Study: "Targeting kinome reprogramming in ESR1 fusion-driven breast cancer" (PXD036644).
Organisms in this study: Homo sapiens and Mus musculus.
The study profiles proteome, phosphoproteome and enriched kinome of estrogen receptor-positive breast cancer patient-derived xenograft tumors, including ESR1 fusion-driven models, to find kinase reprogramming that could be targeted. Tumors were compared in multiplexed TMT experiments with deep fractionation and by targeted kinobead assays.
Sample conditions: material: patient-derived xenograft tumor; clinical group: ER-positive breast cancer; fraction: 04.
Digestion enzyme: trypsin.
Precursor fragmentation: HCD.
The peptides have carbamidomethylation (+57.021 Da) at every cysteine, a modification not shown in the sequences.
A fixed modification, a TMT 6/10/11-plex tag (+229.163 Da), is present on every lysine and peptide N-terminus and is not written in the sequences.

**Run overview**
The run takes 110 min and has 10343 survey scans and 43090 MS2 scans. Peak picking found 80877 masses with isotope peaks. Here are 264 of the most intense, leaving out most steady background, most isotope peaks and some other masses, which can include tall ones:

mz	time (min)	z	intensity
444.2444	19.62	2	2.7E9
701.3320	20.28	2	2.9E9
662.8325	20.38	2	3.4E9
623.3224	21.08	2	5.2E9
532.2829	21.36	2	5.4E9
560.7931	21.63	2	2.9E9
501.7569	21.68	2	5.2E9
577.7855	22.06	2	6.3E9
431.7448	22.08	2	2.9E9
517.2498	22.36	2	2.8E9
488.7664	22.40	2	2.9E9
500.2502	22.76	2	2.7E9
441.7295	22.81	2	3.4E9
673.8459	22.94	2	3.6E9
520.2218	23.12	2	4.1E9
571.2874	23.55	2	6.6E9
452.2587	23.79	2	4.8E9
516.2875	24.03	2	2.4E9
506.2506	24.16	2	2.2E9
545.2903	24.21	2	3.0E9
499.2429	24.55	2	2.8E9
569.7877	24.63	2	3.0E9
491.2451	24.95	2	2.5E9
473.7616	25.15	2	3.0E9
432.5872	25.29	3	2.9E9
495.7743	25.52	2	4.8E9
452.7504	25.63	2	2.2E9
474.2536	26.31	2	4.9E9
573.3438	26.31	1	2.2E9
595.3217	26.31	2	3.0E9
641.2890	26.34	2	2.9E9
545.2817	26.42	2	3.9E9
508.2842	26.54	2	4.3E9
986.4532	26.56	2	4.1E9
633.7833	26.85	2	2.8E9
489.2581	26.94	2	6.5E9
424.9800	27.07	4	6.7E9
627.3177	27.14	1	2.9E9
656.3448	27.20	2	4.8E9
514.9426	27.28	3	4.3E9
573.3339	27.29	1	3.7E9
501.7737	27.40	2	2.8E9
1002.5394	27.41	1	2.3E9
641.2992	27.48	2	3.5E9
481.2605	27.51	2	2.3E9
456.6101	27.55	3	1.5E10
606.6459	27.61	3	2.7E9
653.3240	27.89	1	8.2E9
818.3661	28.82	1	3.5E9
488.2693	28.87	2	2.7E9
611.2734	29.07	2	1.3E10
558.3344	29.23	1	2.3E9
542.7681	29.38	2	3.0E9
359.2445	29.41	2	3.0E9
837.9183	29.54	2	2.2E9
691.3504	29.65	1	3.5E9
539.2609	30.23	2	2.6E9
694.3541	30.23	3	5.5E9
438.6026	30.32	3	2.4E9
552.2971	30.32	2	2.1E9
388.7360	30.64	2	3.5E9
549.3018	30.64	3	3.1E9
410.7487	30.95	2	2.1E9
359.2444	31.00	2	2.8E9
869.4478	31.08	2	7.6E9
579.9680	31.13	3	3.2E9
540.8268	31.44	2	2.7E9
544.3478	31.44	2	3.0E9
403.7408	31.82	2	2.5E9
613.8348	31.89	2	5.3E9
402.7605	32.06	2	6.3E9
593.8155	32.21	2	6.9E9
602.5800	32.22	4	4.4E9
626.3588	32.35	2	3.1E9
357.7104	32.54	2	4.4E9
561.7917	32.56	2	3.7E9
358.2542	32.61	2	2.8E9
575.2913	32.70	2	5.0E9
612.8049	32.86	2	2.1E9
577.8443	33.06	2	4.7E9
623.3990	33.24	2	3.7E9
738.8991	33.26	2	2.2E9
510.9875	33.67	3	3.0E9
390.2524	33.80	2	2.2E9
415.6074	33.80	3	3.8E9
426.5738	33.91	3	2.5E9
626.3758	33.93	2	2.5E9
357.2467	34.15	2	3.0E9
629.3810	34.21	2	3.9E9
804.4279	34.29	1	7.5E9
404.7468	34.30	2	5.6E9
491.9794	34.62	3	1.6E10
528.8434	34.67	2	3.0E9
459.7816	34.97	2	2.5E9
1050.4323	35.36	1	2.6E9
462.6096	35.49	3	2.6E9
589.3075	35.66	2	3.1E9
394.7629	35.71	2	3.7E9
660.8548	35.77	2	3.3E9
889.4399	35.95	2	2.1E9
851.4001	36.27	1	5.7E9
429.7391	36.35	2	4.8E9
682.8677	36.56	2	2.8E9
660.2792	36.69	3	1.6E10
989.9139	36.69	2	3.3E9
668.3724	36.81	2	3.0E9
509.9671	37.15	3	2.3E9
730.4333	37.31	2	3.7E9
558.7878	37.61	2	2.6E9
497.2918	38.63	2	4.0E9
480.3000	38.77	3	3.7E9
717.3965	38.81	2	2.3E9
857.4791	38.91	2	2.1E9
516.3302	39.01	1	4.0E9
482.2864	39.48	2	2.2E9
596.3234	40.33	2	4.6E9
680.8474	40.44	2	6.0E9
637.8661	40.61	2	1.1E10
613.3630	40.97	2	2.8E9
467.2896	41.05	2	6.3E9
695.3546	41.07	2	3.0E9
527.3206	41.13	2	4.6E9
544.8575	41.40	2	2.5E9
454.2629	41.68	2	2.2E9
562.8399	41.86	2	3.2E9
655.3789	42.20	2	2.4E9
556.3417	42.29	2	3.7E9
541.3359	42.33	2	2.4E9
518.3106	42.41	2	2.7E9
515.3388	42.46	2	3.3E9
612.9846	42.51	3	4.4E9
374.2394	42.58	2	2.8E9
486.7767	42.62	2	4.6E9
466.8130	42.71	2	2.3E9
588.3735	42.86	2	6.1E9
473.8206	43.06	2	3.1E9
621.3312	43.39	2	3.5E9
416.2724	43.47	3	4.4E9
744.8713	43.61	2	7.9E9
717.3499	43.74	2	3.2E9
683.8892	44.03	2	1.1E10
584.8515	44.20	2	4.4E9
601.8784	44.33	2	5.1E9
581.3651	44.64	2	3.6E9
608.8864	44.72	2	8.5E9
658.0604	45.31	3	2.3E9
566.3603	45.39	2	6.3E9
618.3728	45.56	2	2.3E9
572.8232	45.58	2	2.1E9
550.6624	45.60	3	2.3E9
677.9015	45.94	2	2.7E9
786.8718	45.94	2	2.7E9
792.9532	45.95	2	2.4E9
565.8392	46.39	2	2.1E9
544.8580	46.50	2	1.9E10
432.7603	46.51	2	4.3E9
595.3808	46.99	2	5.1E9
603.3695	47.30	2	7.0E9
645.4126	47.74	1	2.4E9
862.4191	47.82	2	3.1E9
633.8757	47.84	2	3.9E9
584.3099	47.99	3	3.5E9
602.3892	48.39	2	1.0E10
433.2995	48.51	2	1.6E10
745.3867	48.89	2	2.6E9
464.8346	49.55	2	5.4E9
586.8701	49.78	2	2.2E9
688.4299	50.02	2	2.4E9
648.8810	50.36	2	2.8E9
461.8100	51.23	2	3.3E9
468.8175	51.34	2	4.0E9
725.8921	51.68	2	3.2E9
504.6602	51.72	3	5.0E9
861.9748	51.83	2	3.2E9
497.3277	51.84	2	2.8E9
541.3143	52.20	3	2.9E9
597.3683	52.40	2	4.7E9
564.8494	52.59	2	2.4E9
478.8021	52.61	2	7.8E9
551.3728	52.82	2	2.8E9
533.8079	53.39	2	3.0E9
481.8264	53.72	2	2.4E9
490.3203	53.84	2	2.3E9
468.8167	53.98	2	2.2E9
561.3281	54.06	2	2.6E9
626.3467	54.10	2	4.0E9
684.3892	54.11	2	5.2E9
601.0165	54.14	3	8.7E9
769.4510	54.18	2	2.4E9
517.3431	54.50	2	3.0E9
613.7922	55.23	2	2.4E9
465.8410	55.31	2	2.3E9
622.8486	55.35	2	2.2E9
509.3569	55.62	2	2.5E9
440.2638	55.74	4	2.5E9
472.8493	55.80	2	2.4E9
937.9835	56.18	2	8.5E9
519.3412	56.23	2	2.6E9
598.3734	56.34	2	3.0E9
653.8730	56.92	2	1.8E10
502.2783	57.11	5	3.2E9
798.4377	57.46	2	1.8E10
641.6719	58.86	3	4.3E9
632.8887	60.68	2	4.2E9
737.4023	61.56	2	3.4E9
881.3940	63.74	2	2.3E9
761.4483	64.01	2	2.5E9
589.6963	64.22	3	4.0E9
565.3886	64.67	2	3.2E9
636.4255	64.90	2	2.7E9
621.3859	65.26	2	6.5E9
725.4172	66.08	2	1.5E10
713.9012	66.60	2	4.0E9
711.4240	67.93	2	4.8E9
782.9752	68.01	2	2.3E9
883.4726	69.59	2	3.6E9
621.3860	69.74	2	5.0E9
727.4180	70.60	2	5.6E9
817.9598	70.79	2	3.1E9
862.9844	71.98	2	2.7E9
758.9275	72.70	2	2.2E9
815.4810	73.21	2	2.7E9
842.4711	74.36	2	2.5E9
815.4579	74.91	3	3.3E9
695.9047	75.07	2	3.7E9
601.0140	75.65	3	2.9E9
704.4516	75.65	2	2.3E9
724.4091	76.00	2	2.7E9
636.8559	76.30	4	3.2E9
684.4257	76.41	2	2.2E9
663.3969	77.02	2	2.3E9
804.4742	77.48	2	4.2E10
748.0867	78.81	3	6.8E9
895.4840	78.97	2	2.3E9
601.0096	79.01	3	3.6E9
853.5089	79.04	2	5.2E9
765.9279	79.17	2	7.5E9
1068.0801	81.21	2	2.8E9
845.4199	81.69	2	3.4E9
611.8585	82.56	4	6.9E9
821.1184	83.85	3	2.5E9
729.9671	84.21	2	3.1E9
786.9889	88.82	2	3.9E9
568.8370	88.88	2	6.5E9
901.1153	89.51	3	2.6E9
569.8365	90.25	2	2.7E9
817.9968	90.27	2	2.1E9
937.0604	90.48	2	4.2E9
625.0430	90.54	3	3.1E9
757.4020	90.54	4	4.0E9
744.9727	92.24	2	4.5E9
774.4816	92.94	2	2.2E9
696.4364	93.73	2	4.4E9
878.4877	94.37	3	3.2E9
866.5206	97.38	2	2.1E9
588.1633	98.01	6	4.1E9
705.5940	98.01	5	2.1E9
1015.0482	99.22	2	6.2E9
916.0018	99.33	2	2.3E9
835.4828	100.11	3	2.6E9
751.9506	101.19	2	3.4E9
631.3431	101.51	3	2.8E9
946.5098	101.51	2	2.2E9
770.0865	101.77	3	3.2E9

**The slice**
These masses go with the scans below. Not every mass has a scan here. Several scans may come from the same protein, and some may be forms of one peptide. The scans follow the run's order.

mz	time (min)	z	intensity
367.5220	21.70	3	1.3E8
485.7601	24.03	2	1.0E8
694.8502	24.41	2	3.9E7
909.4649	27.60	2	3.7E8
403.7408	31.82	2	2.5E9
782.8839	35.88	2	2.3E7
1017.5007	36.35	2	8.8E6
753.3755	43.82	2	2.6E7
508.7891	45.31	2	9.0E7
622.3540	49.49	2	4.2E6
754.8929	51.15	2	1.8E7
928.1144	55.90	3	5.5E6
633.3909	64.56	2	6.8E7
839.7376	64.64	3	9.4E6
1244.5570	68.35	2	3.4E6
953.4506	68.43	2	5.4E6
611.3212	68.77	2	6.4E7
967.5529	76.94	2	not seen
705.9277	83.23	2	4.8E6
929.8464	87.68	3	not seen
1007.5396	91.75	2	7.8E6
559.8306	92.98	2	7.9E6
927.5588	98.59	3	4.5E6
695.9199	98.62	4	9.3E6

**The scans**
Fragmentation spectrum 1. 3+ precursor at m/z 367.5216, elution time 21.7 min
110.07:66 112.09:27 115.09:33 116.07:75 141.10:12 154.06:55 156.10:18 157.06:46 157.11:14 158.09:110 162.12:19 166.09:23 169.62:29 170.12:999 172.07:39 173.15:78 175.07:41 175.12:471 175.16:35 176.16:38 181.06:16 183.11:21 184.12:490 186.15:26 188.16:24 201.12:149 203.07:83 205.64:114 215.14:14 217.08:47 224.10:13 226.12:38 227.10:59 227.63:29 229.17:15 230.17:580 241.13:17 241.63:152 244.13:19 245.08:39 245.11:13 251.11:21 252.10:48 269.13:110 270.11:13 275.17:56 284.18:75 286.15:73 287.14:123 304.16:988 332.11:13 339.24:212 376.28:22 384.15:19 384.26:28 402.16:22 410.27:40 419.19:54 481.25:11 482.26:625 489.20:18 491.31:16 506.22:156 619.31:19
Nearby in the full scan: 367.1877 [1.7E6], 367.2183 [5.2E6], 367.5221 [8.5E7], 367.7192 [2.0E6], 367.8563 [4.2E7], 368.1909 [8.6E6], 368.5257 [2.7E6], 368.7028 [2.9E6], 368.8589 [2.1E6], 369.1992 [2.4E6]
Possible peptides:
1. HDISDER, 99%
Protein: RNA-binding protein 5 (RBM5, P52756, Homo sapiens)
Peak annotations: y1 (175.12), y2 (304.16), y3 (419.19), y4 (506.22), y5 (619.31), b1 2+ (184.12), b2 (482.26), b2 2+ (241.63), y1-H2O (157.11), y1-NH3 (158.09), y2-H2O (286.15), y2-NH3 (287.14), y3-NH3 (402.16), y4-NH3 (489.20), a1 (339.24), int SD-CO (175.07), int IS-H2O (183.11), int IS (201.12), int SD (203.07), int DE-CO (217.08), int DE (245.08), int SDE (332.11), imm(H) (110.07), imm(R-NH3) (112.09), tag ion (230.17)

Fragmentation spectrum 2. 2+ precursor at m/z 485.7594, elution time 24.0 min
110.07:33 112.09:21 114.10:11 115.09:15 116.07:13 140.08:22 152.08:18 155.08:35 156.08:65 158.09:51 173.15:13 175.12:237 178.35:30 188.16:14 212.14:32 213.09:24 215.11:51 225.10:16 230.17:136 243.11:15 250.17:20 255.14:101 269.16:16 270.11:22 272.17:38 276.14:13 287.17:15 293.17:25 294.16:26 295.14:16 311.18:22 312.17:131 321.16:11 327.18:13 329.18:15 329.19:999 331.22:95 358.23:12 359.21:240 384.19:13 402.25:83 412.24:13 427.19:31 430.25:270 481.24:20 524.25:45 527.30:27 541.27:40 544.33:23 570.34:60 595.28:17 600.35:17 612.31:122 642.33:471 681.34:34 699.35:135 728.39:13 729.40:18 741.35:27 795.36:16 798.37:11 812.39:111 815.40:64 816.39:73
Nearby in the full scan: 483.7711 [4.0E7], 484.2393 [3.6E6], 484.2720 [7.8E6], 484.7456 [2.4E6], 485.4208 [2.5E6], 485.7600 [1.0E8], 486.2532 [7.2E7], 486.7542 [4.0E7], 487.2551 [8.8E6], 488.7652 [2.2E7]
Possible peptides:
1. EAPDGPR, 99%
Protein: High affinity immunoglobulin gamma Fc receptor I (Fcgr1, P26151, Mus musculus)
Peak annotations: y1 (175.12), y2 (272.17), y3 (329.19), y5 (541.27), y6 (612.31), b1 (359.21), b2 (430.25), b3 (527.30), b4 (642.33), b5 (699.35), y1-NH3 (158.09), y2-NH3 (255.14), y3-H2O (311.18), y3-NH3 (312.17), y4-NH3 (427.19), y5-NH3 (524.25), y6-NH3 (595.28), b2-H2O (412.24), b5-H2O (681.34), a1 (331.22), a2 (402.25), int GP (155.08), int PD (213.09), int PDG (270.11), imm(R-NH3) (112.09), tag ion (230.17)

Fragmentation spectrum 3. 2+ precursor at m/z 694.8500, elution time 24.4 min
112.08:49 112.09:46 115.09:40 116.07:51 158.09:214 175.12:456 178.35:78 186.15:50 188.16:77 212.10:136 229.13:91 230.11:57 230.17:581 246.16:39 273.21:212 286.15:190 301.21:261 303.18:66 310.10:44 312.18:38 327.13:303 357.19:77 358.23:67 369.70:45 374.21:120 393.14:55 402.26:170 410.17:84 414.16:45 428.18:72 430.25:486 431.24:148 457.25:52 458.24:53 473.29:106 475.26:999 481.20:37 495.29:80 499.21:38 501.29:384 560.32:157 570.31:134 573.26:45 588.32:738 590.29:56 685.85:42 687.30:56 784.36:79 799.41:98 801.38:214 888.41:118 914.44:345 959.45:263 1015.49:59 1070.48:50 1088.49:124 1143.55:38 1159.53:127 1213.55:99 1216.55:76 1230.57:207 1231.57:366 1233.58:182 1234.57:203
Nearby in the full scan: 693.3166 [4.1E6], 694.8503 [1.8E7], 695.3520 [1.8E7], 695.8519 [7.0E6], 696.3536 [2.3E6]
Possible peptides:
1. AEASPNDTAGAR, 99%
Protein: Protein capicua homolog (CIC, Q96RK0, Homo sapiens)
Peak annotations: y1 (175.12), y2 (246.16), y3 (303.18), y4 (374.21), y5 (475.26), y6 (590.29), y8 (801.38), y9 (888.41), y10 (959.45), y11 (1088.49), b1 (301.21), b2 (430.25), b3 (501.29), b4 (588.32), b6 (799.41), b7 (914.44), b8 (1015.49), b10 (1143.55), y1-NH3 (158.09), y2-NH3 (229.13), y3-NH3 (286.15), y4-NH3 (357.19), y5-H2O (457.25), y5-NH3 (458.24), y6-NH3 (573.26), y7-NH3 (687.30), y8-NH3 (784.36), y11-H2O (1070.48), b4-H2O (570.31), a1 (273.21), a2 (402.26), a3 (473.29), a4 (560.32), precursor-H2O 2+ (685.85), int PN (212.10), int TAG (230.11), int PND (327.13), int SPND (414.16), int PNDT (428.18), int PNDTA (499.21), imm(R-NH3) (112.09), tag ion (230.17)

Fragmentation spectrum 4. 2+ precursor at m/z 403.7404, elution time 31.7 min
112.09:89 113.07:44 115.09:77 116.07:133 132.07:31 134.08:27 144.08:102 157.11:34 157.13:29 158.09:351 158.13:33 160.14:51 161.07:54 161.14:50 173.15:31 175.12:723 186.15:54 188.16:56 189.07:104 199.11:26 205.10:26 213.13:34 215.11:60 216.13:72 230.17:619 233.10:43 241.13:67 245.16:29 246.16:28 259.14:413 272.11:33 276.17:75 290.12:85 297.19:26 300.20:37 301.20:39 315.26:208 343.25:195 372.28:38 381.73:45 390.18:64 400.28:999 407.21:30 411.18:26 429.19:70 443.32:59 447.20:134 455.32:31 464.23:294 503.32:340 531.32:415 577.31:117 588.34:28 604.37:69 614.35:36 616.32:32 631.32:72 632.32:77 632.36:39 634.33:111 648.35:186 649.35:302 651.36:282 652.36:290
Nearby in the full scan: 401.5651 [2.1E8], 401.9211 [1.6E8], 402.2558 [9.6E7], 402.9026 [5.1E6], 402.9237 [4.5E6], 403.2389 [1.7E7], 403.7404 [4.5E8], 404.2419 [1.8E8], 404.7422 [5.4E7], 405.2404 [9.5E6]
Possible peptides: unidentified

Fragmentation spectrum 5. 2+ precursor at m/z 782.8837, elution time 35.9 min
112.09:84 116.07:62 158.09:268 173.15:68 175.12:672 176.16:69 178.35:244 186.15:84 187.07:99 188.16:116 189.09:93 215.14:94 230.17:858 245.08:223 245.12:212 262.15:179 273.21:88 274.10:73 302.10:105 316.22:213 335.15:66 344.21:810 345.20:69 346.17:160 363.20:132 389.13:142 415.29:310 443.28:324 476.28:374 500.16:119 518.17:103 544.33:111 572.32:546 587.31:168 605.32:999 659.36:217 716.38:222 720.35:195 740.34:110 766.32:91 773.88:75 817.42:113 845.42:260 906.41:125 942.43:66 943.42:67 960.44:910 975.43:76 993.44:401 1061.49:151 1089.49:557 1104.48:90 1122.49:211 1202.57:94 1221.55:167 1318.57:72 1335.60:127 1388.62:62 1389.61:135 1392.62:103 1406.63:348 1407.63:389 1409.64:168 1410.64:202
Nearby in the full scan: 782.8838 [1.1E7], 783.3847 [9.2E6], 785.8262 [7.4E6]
Possible peptides:
1. NVESGEDELTSR, 99%
Protein: Serine/threonine-protein phosphatase PGAM5, mitochondrial (Pgam5, Q8BX10, Mus musculus)
Peak annotations: y1 (175.12), y2 (262.15), y3 (363.20), y4 (476.28), y5 (605.32), y6 (720.35), y8 (906.41), y9 (993.44), y10 (1122.49), y11 (1221.55), b1 (344.21), b2 (443.28), b3 (572.32), b4 (659.36), b5 (716.38), b6 (845.42), b7 (960.44), b8 (1089.49), b9 (1202.57), y1-NH3 (158.09), y2-NH3 (245.12), y3-NH3 (346.17), y5-H2O (587.31), y9-H2O (975.43), y10-H2O (1104.48), b7-H2O (942.43), b7-NH3 (943.42), a1 (316.22), a2 (415.29), a3 (544.33), a6 (817.42), a8 (1061.49), precursor-H2O 2+ (773.88), int GE (187.07), int TS (189.09), int LT (215.14), int ED (245.08), int ESG (274.10), int GED (302.10), int SGED (389.13), imm(R-NH3) (112.09), tag ion (230.17)

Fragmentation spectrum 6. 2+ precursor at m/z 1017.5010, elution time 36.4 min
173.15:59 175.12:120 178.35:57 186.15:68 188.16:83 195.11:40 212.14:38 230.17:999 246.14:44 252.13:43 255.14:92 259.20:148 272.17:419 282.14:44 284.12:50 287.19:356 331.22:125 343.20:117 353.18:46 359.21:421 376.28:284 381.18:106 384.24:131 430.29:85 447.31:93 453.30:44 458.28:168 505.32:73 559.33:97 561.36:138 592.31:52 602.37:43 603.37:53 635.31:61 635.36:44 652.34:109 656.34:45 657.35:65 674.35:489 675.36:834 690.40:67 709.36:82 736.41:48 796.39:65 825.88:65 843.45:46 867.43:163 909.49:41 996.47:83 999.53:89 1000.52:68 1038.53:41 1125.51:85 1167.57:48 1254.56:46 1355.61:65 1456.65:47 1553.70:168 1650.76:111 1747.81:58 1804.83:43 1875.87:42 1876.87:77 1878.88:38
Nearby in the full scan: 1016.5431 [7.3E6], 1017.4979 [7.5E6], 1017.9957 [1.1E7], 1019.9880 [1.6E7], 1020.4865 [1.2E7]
Possible peptides:
1. GPPPTTEEEASGPPGEPR, 99%
Protein: Protein capicua homolog (CIC, Q96RK0, Homo sapiens)
Peak annotations: y1 (175.12), y2 (272.17), y6 (652.34), y7 (709.36), y8 (796.39), y9 (867.43), y10 (996.47), y11 (1125.51), y12 (1254.56), y13 (1355.61), y14 (1456.65), y15 (1553.70), y16 (1650.76), y16 2+ (825.88), y17 (1747.81), b1 (287.19), b2 (384.24), b7 (909.49), b8 (1038.53), b9 (1167.57), y2-NH3 (255.14), y6-NH3 (635.31), a1 (259.20), a3 (453.30), int GPP (252.13), int PGE (284.12), int PPGE (381.18), tag ion (230.17)

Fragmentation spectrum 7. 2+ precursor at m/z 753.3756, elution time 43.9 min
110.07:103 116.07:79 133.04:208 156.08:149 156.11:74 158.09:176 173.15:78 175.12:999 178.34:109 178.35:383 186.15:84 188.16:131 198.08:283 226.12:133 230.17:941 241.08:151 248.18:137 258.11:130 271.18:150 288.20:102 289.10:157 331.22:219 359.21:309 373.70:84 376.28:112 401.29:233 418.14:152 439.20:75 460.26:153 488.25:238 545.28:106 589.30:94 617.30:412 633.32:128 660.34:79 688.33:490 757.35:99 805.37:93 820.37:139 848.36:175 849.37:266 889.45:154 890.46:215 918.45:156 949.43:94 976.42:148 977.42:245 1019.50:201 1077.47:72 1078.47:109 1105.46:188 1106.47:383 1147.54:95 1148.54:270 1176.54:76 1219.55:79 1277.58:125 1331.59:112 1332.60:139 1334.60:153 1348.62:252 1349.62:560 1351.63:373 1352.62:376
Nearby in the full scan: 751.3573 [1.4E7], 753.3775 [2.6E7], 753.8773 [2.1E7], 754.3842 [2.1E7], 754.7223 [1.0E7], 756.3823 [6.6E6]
Possible peptides:
1. EEEACQELLR, 99%
Protein: Probable E3 ubiquitin-protein ligase HECTD4 (HECTD4, Q9Y4D8, Homo sapiens)
Peak annotations: y1 (175.12), y2 (288.20), y3 (401.29), y7 (889.45), y9 (1147.54), b1 (359.21), b2 (488.25), b3 (617.30), b4 (688.33), b5 (848.36), b6 (976.42), b7 (1105.46), y1-NH3 (158.09), y2-NH3 (271.18), a1 (331.22), a2 (460.26), a3 (589.30), a4 (660.34), a5 (820.37), a7 (1077.47), int CQE (418.14), imm(C(cam)) (133.04), tag ion (230.17)

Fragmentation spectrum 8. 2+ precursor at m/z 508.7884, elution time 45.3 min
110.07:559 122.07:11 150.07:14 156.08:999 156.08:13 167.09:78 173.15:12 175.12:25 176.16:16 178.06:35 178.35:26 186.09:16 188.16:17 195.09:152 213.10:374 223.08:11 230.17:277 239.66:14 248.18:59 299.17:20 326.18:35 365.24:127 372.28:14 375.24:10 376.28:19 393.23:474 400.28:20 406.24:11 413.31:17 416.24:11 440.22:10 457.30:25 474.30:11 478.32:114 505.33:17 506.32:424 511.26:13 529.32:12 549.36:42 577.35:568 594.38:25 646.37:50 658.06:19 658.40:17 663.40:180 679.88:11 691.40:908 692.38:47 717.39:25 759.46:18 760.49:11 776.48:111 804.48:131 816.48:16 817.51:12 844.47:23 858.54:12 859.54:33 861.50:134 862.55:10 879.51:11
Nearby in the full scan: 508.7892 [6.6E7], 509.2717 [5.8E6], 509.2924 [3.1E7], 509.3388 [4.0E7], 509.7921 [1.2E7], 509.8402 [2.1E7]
Possible peptides:
1. YIANLGH, 99%
Protein: Uroporphyrinogen decarboxylase (UROD, P06132, Homo sapiens)
Peak annotations: y1 (156.08), y2 (213.10), y3 (326.18), y4 (440.22), y5 (511.26), b1 (393.23), b2 (506.32), b3 (577.35), b4 (691.40), b5 (804.48), b6 (861.50), y2-H2O (195.09), b6-NH3 (844.47), a1 (365.24), a2 (478.32), a3 (549.36), a4 (663.40), a5 (776.48), int AN (186.09), int IAN (299.17), imm(H) (110.07), tag ion (230.17)

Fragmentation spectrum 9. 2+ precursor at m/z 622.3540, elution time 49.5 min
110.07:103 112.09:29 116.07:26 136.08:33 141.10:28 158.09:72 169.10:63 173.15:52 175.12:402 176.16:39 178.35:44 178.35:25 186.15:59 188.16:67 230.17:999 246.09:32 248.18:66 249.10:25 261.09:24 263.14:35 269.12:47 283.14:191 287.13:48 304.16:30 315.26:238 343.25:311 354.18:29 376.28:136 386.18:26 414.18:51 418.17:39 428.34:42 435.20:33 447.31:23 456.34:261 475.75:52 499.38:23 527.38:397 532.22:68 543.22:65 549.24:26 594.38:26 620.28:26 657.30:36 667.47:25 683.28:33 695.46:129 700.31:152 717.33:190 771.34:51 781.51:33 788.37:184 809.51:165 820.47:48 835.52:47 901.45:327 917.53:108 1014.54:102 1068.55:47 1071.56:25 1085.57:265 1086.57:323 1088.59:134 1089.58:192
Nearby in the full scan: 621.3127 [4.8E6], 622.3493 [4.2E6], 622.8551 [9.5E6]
Possible peptides:
1. IIAPANMER, 99%
Protein: Isoform 3 of Abl interactor 1 (ABI1, Q8IZP0-3, Homo sapiens) (or a close relative)
Peak annotations: y1 (175.12), y2 (304.16), y3 (435.20), y4 (549.24), y5 (620.28), y6 (717.33), y7 (788.37), y8 (901.45), b1 (343.25), b2 (456.34), b3 (527.38), b5 (695.46), b6 (809.51), y1-NH3 (158.09), y2-NH3 (287.13), y3-NH3 (418.17), y4-NH3 (532.22), y6-NH3 (700.31), y7-NH3 (771.34), a1 (315.26), a2 (428.34), a3 (499.38), a5 (667.47), a6 (781.51), int AP-CO (141.10), int AP (169.10), int NM (246.09), int ME (261.09), int PAN (283.14), int APAN (354.18), int PANM (414.18), int PANME (543.22), imm(R-NH3) (112.09), tag ion (230.17)

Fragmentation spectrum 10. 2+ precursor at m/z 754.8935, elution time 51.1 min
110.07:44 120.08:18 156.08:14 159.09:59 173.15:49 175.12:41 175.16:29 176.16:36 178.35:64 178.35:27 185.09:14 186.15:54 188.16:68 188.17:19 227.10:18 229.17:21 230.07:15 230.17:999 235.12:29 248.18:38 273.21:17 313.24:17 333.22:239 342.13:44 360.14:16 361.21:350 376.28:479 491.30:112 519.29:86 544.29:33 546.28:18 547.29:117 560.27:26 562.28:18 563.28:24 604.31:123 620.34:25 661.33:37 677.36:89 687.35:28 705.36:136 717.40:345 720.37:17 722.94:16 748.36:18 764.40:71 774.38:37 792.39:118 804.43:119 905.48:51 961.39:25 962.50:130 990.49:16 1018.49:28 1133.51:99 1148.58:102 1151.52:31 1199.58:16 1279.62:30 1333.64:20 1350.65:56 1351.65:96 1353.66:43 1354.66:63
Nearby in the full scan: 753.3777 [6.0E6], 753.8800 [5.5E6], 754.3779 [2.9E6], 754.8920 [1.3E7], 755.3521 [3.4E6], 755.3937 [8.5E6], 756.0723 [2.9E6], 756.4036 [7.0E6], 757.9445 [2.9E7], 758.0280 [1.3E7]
Possible peptides:
1. MWGTSPEDK, 99%
Protein: mRNA (2'-O-methyladenosine-N(6)-)-methyltransferase (PCIF1, Q9H4Z3, Homo sapiens)
Peak annotations: y1 (376.28), y2 (491.30), y3 (620.34), y4 (717.40), y5 (804.43), y6 (905.48), y7 (962.50), y8 (1148.58), b1 (361.21), b2 (547.29), b3 (604.31), b4 (705.36), b5 (792.39), b7 (1018.49), b8 (1133.51), b4-H2O (687.35), b5-H2O (774.38), a1 (333.22), a2 (519.29), a4 (677.36), a5 (764.40), a7 (990.49), int SP (185.09), int PE (227.10), int PED (342.13), imm(W) (159.09), tag ion (230.17)

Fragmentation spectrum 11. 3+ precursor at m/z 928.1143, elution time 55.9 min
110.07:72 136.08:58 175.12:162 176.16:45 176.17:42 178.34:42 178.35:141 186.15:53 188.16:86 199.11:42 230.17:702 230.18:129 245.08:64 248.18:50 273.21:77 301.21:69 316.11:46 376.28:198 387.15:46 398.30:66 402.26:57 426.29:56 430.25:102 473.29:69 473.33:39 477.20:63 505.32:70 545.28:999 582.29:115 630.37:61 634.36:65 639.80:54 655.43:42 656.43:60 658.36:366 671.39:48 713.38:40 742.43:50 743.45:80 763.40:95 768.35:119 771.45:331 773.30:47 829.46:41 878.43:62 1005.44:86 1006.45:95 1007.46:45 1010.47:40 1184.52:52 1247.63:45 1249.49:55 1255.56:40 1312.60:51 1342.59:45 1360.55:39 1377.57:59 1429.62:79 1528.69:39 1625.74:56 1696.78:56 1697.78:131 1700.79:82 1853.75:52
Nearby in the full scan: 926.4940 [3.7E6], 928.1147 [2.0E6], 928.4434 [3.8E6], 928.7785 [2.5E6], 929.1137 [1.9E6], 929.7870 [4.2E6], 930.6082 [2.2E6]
Possible peptides:
1. AEDILPTYDQEDREDEEEK, 99%
Protein: Apolipoprotein L6 (APOL6, Q9BWW8, Homo sapiens)
Peak annotations: y1 (376.28), y2 (505.32), y3 (634.36), y4 (763.40), y5 (878.43), y6 (1007.46), y7 2+ (582.29), y8 2+ (639.80), y10 2+ (768.35), y14 2+ (1006.45), b1 (301.21), b2 (430.25), b3 (545.28), b4 (658.36), b5 (771.45), b9 (1247.63), b15 2+ (1010.47), a1 (273.21), a2 (402.26), a4 (630.37), a5 (743.45), int PT (199.11), int ED (245.08), int PTYD (477.20), imm(Y) (136.08), tag ion (230.17)

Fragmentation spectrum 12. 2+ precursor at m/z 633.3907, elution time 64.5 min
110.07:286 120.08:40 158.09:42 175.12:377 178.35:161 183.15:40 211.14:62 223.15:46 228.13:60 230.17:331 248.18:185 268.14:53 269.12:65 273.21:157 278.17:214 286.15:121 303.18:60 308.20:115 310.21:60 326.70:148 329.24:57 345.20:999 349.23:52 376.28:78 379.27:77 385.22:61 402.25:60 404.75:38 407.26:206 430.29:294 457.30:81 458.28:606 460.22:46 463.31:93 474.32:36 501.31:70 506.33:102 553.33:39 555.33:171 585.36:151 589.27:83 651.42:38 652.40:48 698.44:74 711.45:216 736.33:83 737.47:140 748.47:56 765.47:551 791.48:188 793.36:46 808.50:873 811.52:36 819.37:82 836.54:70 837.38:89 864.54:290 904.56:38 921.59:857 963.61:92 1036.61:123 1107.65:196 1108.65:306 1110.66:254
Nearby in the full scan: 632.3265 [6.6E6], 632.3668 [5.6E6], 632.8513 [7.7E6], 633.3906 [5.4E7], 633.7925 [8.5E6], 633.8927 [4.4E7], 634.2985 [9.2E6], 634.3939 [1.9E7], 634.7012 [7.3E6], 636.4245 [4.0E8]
Possible peptides:
1. DLPPLVVQR, 99%
Protein: Biogenesis of lysosome-related organelles complex 1 subunit 3 (BLOC1S3, Q6QNY0, Homo sapiens)
Peak annotations: y1 (175.12), y2 (303.18), y3 (402.25), y4 (501.31), y6 (711.45), y7 (808.50), y7 2+ (404.75), y8 (921.59), b1 (345.20), b2 (458.28), b3 (555.33), b5 (765.47), b6 (864.54), b7 (963.61), y1-NH3 (158.09), y2-NH3 (286.15), y3-NH3 (385.22), y7-NH3 (791.48), y8-NH3 (904.56), a2 (430.29), a5 (737.47), a6 (836.54), int LP-CO (183.15), int LP (211.14), int VQ (228.13), int LPP (308.20), int PLV (310.21), int PPLV (407.26), int PPLVV (506.33), tag ion (230.17)

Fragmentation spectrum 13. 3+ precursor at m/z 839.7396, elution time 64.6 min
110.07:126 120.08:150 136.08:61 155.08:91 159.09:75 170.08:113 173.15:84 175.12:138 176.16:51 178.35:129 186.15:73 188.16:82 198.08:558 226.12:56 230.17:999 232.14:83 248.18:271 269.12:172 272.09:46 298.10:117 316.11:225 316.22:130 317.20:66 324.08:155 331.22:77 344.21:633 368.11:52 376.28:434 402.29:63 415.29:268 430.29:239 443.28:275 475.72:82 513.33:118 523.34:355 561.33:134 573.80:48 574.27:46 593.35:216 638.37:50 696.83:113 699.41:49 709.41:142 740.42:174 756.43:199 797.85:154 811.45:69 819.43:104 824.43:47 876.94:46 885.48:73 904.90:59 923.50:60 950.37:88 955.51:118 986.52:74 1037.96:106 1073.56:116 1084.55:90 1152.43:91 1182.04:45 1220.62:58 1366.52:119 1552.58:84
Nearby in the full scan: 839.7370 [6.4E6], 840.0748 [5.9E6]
Possible peptides:
1. NVPQEESLEDSDVDADFK with a sodium ion in place of a proton (+21.982 Da) (unlocalised), 40%
2. something else, 60%
Protein: Importin subunit alpha-4 (KPNA3, O00505, Homo sapiens), if the peptide is right
Peak annotations: y1 (376.28), y2 (523.34), y3 (638.37), y4 (709.41), y5 (824.43), y6 (923.50), y16 2+ (1037.96), b1 (344.21), b2 (443.28), a1 (316.22), a2 (415.29), imm(F) (120.08), tag ion (230.17)

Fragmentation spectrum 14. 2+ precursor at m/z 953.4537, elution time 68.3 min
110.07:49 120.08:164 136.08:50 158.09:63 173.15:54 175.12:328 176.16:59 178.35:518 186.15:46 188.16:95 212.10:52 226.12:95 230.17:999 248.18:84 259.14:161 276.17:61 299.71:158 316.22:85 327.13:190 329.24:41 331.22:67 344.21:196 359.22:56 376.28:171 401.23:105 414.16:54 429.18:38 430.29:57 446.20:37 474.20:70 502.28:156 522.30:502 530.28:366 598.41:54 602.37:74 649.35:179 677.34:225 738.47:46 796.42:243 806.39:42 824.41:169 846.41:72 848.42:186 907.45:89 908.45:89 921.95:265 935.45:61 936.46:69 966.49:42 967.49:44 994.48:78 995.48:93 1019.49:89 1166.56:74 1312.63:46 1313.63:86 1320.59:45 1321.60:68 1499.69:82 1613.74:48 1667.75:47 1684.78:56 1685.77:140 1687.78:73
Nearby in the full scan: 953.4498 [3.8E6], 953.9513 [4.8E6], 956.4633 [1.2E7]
Possible peptides:
1. NGEFFM[+15.9949]SPNDFVTR, 99%
Protein: Electrogenic aspartate/glutamate antiporter SLC25A13, mitochondrial (SLC25A13, Q9UJS0, Homo sapiens)
Peak annotations: y1 (175.12), y2 (276.17), y4 (522.30), y7 (848.42), y8 (935.45), b1 (344.21), b2 (401.23), b3 (530.28), b4 (677.34), b5 (824.41), y1-NH3 (158.09), y2-NH3 (259.14), y11-CH4SO (1312.63), b6-CH4SO (907.45), b7-CH4SO (994.48), b10-CH4SO (1320.59), a1 (316.22), a3 (502.28), a4 (649.35), a5 (796.42), int PND (327.13), int SPND (414.16), int PNDF (474.20), imm(F) (120.08), tag ion (230.17), b6-CH4SO iso1 (908.45), y8 iso1 (936.46), b7-CH4SO iso1 (995.48), b10-CH4SO iso1 (1321.60)

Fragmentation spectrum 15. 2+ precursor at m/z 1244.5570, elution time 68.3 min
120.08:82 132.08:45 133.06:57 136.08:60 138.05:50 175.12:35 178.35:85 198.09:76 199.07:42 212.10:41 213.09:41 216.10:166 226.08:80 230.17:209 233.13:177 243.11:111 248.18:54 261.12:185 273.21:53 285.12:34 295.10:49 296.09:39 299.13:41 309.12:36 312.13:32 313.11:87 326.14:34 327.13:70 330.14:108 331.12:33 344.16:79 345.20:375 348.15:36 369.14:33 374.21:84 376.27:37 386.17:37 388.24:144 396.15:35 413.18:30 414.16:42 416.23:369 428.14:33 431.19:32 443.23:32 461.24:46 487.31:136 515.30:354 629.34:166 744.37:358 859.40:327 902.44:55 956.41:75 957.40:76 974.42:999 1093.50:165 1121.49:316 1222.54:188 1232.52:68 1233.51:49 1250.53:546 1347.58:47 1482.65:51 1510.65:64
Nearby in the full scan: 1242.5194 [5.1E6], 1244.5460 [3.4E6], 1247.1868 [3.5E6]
Possible peptides: no peptide assigned

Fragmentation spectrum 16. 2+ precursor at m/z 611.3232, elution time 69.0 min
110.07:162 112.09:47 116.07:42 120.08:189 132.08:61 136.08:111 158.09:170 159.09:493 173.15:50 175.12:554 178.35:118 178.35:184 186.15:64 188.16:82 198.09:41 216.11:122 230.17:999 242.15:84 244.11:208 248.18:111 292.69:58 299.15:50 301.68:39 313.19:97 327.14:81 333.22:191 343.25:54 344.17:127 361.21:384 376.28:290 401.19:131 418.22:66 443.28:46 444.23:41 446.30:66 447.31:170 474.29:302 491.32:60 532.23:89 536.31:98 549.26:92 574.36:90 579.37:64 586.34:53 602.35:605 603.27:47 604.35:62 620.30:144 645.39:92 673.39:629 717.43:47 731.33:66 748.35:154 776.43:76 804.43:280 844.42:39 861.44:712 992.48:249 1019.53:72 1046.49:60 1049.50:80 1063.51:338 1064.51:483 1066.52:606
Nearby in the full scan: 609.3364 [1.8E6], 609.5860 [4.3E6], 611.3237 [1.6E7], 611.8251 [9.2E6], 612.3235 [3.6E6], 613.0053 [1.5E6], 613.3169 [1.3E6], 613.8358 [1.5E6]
Possible peptides:
1. MLQAMGWR, 99%
Protein: RNA-binding protein 5 (RBM5, P52756, Homo sapiens)
Peak annotations: y1 (175.12), y3 (418.22), y4 (549.26), y5 (620.30), y6 (748.35), b1 (361.21), b2 (474.29), b3 (602.35), b4 (673.39), b5 (804.43), b6 (861.44), y1-NH3 (158.09), y2-NH3 (344.17), y3-NH3 (401.19), y4-NH3 (532.23), y5-NH3 (603.27), y6-NH3 (731.33), b6-NH3 (844.42), a1 (333.22), a2 (446.30), a3 (574.36), a4 (645.39), a5 (776.43), int GW-CO (216.11), int LQ (242.15), int GW (244.11), int LQA (313.19), int LQAM (444.23), imm(R-NH3) (112.09), imm(W) (159.09), tag ion (230.17)

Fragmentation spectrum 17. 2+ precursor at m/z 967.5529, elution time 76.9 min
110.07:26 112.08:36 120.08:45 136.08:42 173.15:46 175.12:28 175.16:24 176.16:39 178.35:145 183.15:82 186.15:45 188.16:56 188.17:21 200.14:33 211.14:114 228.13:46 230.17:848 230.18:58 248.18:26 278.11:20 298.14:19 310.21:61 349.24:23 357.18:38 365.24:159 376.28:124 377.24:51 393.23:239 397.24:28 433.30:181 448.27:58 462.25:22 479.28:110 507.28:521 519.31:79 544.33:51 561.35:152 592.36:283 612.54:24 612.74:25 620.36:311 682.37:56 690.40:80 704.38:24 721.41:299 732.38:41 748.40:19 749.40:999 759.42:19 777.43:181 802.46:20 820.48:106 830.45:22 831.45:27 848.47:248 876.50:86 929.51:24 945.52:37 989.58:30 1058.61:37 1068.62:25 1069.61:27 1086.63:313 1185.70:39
Possible peptides:
1. YNLEVPLVSEQGK, 99%
Protein: High affinity immunoglobulin gamma Fc receptor I (Fcgr1, P26151, Mus musculus)
Peak annotations: y1 (376.28), y2 (433.30), y3 (561.35), y4 (690.40), y5 (777.43), y6 (876.50), y7 (989.58), y8 (1086.63), y9 (1185.70), b1 (393.23), b2 (507.28), b3 (620.36), b4 (749.40), b5 (848.47), b6 (945.52), b7 (1058.61), y3-NH3 (544.33), y5-H2O (759.42), y8-H2O (1068.62), y8-NH3 (1069.61), b4-NH3 (732.38), b5-NH3 (831.45), a1 (365.24), a2 (479.28), a3 (592.36), a4 (721.41), a5 (820.48), int PL-CO (183.15), int NL-CO (200.14), int PL (211.14), int NL (228.13), int VPL (310.21), int NLE (357.18), int PLVS (397.24), imm(Y) (136.08), tag ion (230.17)

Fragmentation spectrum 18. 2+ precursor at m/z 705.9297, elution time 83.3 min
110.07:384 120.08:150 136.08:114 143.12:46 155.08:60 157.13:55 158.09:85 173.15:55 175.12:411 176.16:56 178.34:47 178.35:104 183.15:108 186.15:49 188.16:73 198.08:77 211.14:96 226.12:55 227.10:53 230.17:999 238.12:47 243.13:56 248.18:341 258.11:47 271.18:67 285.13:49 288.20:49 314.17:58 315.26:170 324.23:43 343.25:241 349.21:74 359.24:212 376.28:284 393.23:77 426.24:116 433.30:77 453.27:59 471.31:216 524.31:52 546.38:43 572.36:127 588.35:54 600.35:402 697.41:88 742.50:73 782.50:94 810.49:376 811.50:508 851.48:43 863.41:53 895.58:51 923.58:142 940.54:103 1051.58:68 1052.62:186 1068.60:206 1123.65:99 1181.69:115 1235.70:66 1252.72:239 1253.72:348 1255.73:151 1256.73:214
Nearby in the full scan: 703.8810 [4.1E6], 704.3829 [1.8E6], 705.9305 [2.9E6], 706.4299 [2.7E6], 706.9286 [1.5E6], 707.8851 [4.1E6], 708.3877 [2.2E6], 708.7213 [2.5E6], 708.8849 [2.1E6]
Possible peptides:
1. LQEPLLEALR, 99%
Protein: Retinoic acid receptor gamma (RARG, P13631, Homo sapiens)
Peak annotations: y1 (175.12), y2 (288.20), y3 (359.24), y7 (811.50), y8 (940.54), y9 (1068.60), b1 (343.25), b2 (471.31), b3 (600.35), b4 (697.41), b5 (810.49), b6 (923.58), b7 (1052.62), b8 (1123.65), y1-NH3 (158.09), y2-NH3 (271.18), y9-NH3 (1051.58), a1 (315.26), a3 (572.36), a5 (782.50), a6 (895.58), int PL-CO (183.15), int PL (211.14), int EP (227.10), int LE (243.13), int QE (258.11), int LEA (314.17), int PLL (324.23), int EPLL (453.27), int PLLEA (524.31), tag ion (230.17)

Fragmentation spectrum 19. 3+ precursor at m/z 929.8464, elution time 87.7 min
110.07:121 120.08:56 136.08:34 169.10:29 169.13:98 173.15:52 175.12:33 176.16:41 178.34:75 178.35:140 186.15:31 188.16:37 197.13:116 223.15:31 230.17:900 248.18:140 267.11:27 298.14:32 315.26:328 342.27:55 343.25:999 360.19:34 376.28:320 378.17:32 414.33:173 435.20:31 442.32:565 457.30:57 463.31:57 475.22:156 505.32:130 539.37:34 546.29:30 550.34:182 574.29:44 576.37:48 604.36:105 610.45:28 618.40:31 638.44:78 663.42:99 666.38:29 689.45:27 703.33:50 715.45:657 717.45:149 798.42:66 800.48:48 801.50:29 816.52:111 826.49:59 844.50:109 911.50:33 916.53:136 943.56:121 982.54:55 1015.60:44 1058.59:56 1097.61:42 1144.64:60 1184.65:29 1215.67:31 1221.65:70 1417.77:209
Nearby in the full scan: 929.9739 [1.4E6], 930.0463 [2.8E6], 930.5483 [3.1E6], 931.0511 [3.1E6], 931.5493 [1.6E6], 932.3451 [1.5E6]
Possible peptides:
1. INFLVNNGGGQFLSPAEHISSK, 99%
Protein: Peroxisomal trans-2-enoyl-CoA reductase (PECR, Q9BY49, Homo sapiens)
Peak annotations: y1 (376.28), y2 (463.31), y3 (550.34), y4 (663.42), y5 (800.48), y8 (1097.61), y9 (1184.65), b1 (343.25), b2 (457.30), b3 (604.36), b4 (717.45), b5 (816.52), b10 (1215.67), y2-H2O 2+ (223.15), a1 (315.26), a3 (576.37), a4 (689.45), int PAE (298.14), int PAEH (435.20), imm(H) (110.07), imm(F) (120.08), tag ion (230.17)

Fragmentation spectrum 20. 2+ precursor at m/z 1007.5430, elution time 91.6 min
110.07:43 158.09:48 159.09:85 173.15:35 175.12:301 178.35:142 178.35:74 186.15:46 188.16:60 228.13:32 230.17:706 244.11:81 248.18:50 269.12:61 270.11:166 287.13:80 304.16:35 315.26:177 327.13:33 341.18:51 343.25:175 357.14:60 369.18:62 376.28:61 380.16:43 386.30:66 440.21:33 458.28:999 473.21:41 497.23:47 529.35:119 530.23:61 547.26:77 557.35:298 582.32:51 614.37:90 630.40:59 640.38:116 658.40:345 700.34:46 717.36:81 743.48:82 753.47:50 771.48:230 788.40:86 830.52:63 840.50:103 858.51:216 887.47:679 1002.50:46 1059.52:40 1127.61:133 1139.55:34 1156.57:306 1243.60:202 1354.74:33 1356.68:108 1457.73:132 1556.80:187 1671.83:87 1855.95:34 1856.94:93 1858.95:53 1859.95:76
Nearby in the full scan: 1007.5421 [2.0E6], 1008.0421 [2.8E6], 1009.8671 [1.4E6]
Possible peptides:
1. LDVTLSPGDVAGIGWER, 99%
Protein: Probable E3 ubiquitin-protein ligase HECTD4 (HECTD4, Q9Y4D8, Homo sapiens)
Peak annotations: y1 (175.12), y2 (304.16), y4 (547.26), y6 (717.36), y7 (788.40), y8 (887.47), y9 (1002.50), y10 (1059.52), y11 (1156.57), y12 (1243.60), y13 (1356.68), y14 (1457.73), y15 (1556.80), y16 (1671.83), b1 (343.25), b2 (458.28), b3 (557.35), b4 (658.40), b5 (771.48), b6 (858.51), b9 (1127.61), b12 (1354.74), y1-NH3 (158.09), y2-NH3 (287.13), y3-NH3 (473.21), y4-NH3 (530.23), y6-NH3 (700.34), y11-NH3 (1139.55), b4-H2O (640.38), b5-H2O (753.47), b6-H2O (840.50), a1 (315.26), a3 (529.35), a4 (630.40), a5 (743.48), a6 (830.52), int VAG (228.13), int GW (244.11), int PGD (270.11), int SPGD (357.14), int PGDV (369.18), int PGDVA (440.21), int PGDVAG (497.23), imm(W) (159.09), tag ion (230.17)

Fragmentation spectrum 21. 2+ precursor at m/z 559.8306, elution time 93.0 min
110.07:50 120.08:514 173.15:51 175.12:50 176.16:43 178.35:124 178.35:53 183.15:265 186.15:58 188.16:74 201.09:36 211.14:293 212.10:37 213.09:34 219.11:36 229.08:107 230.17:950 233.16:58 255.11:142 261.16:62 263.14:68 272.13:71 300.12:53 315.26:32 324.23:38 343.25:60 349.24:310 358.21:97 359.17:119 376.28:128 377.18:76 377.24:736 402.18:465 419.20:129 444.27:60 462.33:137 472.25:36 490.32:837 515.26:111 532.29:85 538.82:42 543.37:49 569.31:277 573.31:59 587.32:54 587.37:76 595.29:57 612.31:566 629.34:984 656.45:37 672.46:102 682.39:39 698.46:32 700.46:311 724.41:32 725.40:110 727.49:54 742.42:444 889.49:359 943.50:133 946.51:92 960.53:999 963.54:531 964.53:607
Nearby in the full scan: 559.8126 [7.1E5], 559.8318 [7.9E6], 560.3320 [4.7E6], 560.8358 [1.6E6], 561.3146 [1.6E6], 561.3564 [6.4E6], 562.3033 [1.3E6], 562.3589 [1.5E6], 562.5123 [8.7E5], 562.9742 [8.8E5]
Possible peptides: unassigned

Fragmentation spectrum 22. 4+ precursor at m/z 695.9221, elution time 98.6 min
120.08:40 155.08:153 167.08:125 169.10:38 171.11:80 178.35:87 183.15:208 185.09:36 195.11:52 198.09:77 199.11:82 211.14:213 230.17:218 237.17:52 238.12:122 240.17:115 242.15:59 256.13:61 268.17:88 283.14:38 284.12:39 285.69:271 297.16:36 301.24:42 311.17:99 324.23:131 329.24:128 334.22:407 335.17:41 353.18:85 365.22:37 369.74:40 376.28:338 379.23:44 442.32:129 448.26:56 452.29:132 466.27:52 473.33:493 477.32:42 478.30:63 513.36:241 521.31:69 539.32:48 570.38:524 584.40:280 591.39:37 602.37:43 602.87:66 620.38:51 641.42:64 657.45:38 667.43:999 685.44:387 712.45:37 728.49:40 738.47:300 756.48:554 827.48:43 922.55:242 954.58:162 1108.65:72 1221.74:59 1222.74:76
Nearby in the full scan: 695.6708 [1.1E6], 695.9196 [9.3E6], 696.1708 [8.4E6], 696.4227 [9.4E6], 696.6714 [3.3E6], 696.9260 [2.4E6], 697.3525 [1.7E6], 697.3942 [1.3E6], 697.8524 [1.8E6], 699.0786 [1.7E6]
Possible peptides:
1. VLAATAPTPGIPILQSVPSAPPPK, 99%
Protein: Protein capicua homolog (CIC, Q96RK0, Homo sapiens)
Peak annotations: y1 (376.28), y2 (473.33), y2 2+ (237.17), y3 (570.38), y3 2+ (285.69), y4 (667.43), y4 2+ (334.22), y5 (738.47), y5 2+ (369.74), y7 (922.55), b1 (329.24), b2 (442.32), b3 (513.36), b4 (584.40), b5 (685.44), b6 (756.48), b8 (954.58), b10 (1108.65), b11 (1221.74), a1 (301.24), a5 (657.45), a6 (728.49), int PG (155.08), int PS-H2O (167.08), int AP (169.10), int GI (171.11), int IP-CO (183.15), int PS (185.09), int PP (195.11), int PT (199.11), int IP (211.14), int TPG-H2O (238.12), int LQ (242.15), int TPG (256.13), int PGI (268.17), int IPI (324.23), int PTPG (353.18), int PGIP (365.22), int PILQ (452.29), int PTPGI (466.27), int PGIPI (478.30), int PILQS (539.32), int PGIPIL (591.39), tag ion (230.17), b11 iso1 (1222.74)

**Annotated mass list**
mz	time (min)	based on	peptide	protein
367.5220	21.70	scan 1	HDISDER	RBM5
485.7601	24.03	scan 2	EAPDGPR	Fcgr1
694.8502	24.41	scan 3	AEASPNDTAGAR	CIC
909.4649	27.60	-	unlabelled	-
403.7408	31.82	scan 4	unlabelled	-
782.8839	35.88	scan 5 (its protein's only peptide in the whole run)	NVESGEDELTSR	Pgam5 (rests on one peptide)
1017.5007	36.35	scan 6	GPPPTTEEEASGPPGEPR	CIC
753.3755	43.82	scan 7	EEEACQELLR	HECTD4
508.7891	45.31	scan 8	YIANLGH	UROD
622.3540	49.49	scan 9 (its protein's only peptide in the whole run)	IIAPANMER	ABI1 (or a close relative) (rests on one peptide)
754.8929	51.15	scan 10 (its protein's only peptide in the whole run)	MWGTSPEDK	PCIF1 (rests on one peptide)
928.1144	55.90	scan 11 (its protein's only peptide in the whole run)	AEDILPTYDQEDREDEEEK	APOL6 (rests on one peptide)
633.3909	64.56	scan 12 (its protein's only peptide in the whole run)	DLPPLVVQR	BLOC1S3 (rests on one peptide)
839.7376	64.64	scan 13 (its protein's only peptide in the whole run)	NVPQEESLEDSDVDADFK and a sodium ion in place of a proton (+21.982 Da), position not fixed by the fragments (only a guess)	KPNA3, if the peptide is right (rests on one peptide)
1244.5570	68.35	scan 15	unlabelled	-
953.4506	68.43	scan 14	NGEFFM[+15.9949]SPNDFVTR	SLC25A13
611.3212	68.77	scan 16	MLQAMGWR	RBM5
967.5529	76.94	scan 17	YNLEVPLVSEQGK	Fcgr1
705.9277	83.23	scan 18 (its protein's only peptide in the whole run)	LQEPLLEALR	RARG (rests on one peptide)
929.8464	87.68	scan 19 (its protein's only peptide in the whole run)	INFLVNNGGGQFLSPAEHISSK	PECR (rests on one peptide)
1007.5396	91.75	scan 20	LDVTLSPGDVAGIGWER	HECTD4
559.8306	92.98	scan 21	unlabelled	-
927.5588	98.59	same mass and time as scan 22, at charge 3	VLAATAPTPGIPILQSVPSAPPPK	CIC
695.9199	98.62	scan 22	VLAATAPTPGIPILQSVPSAPPPK	CIC

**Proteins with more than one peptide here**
- Scans 1 and 16: 2 peptides of RNA-binding protein 5 (RBM5, P52756, Homo sapiens). These scans cover residues 89-95 and 750-757 of its 815 residues.
- Scans 2 and 17: 2 peptides of High affinity immunoglobulin gamma Fc receptor I (Fcgr1, P26151, Mus musculus). These scans cover residues 331-343 and 371-377 of its 404 residues.
- Scans 3, 6 and 22: 3 peptides of Protein capicua homolog (CIC, Q96RK0, Homo sapiens). These scans cover residues 1031-1048, 1606-1617 and 1785-1808 of its 2517 residues.
- Scans 7 and 20: 2 peptides of Probable E3 ubiquitin-protein ligase HECTD4 (HECTD4, Q9Y4D8, Homo sapiens). These scans cover residues 802-811 and 2060-2076 of its 3996 residues.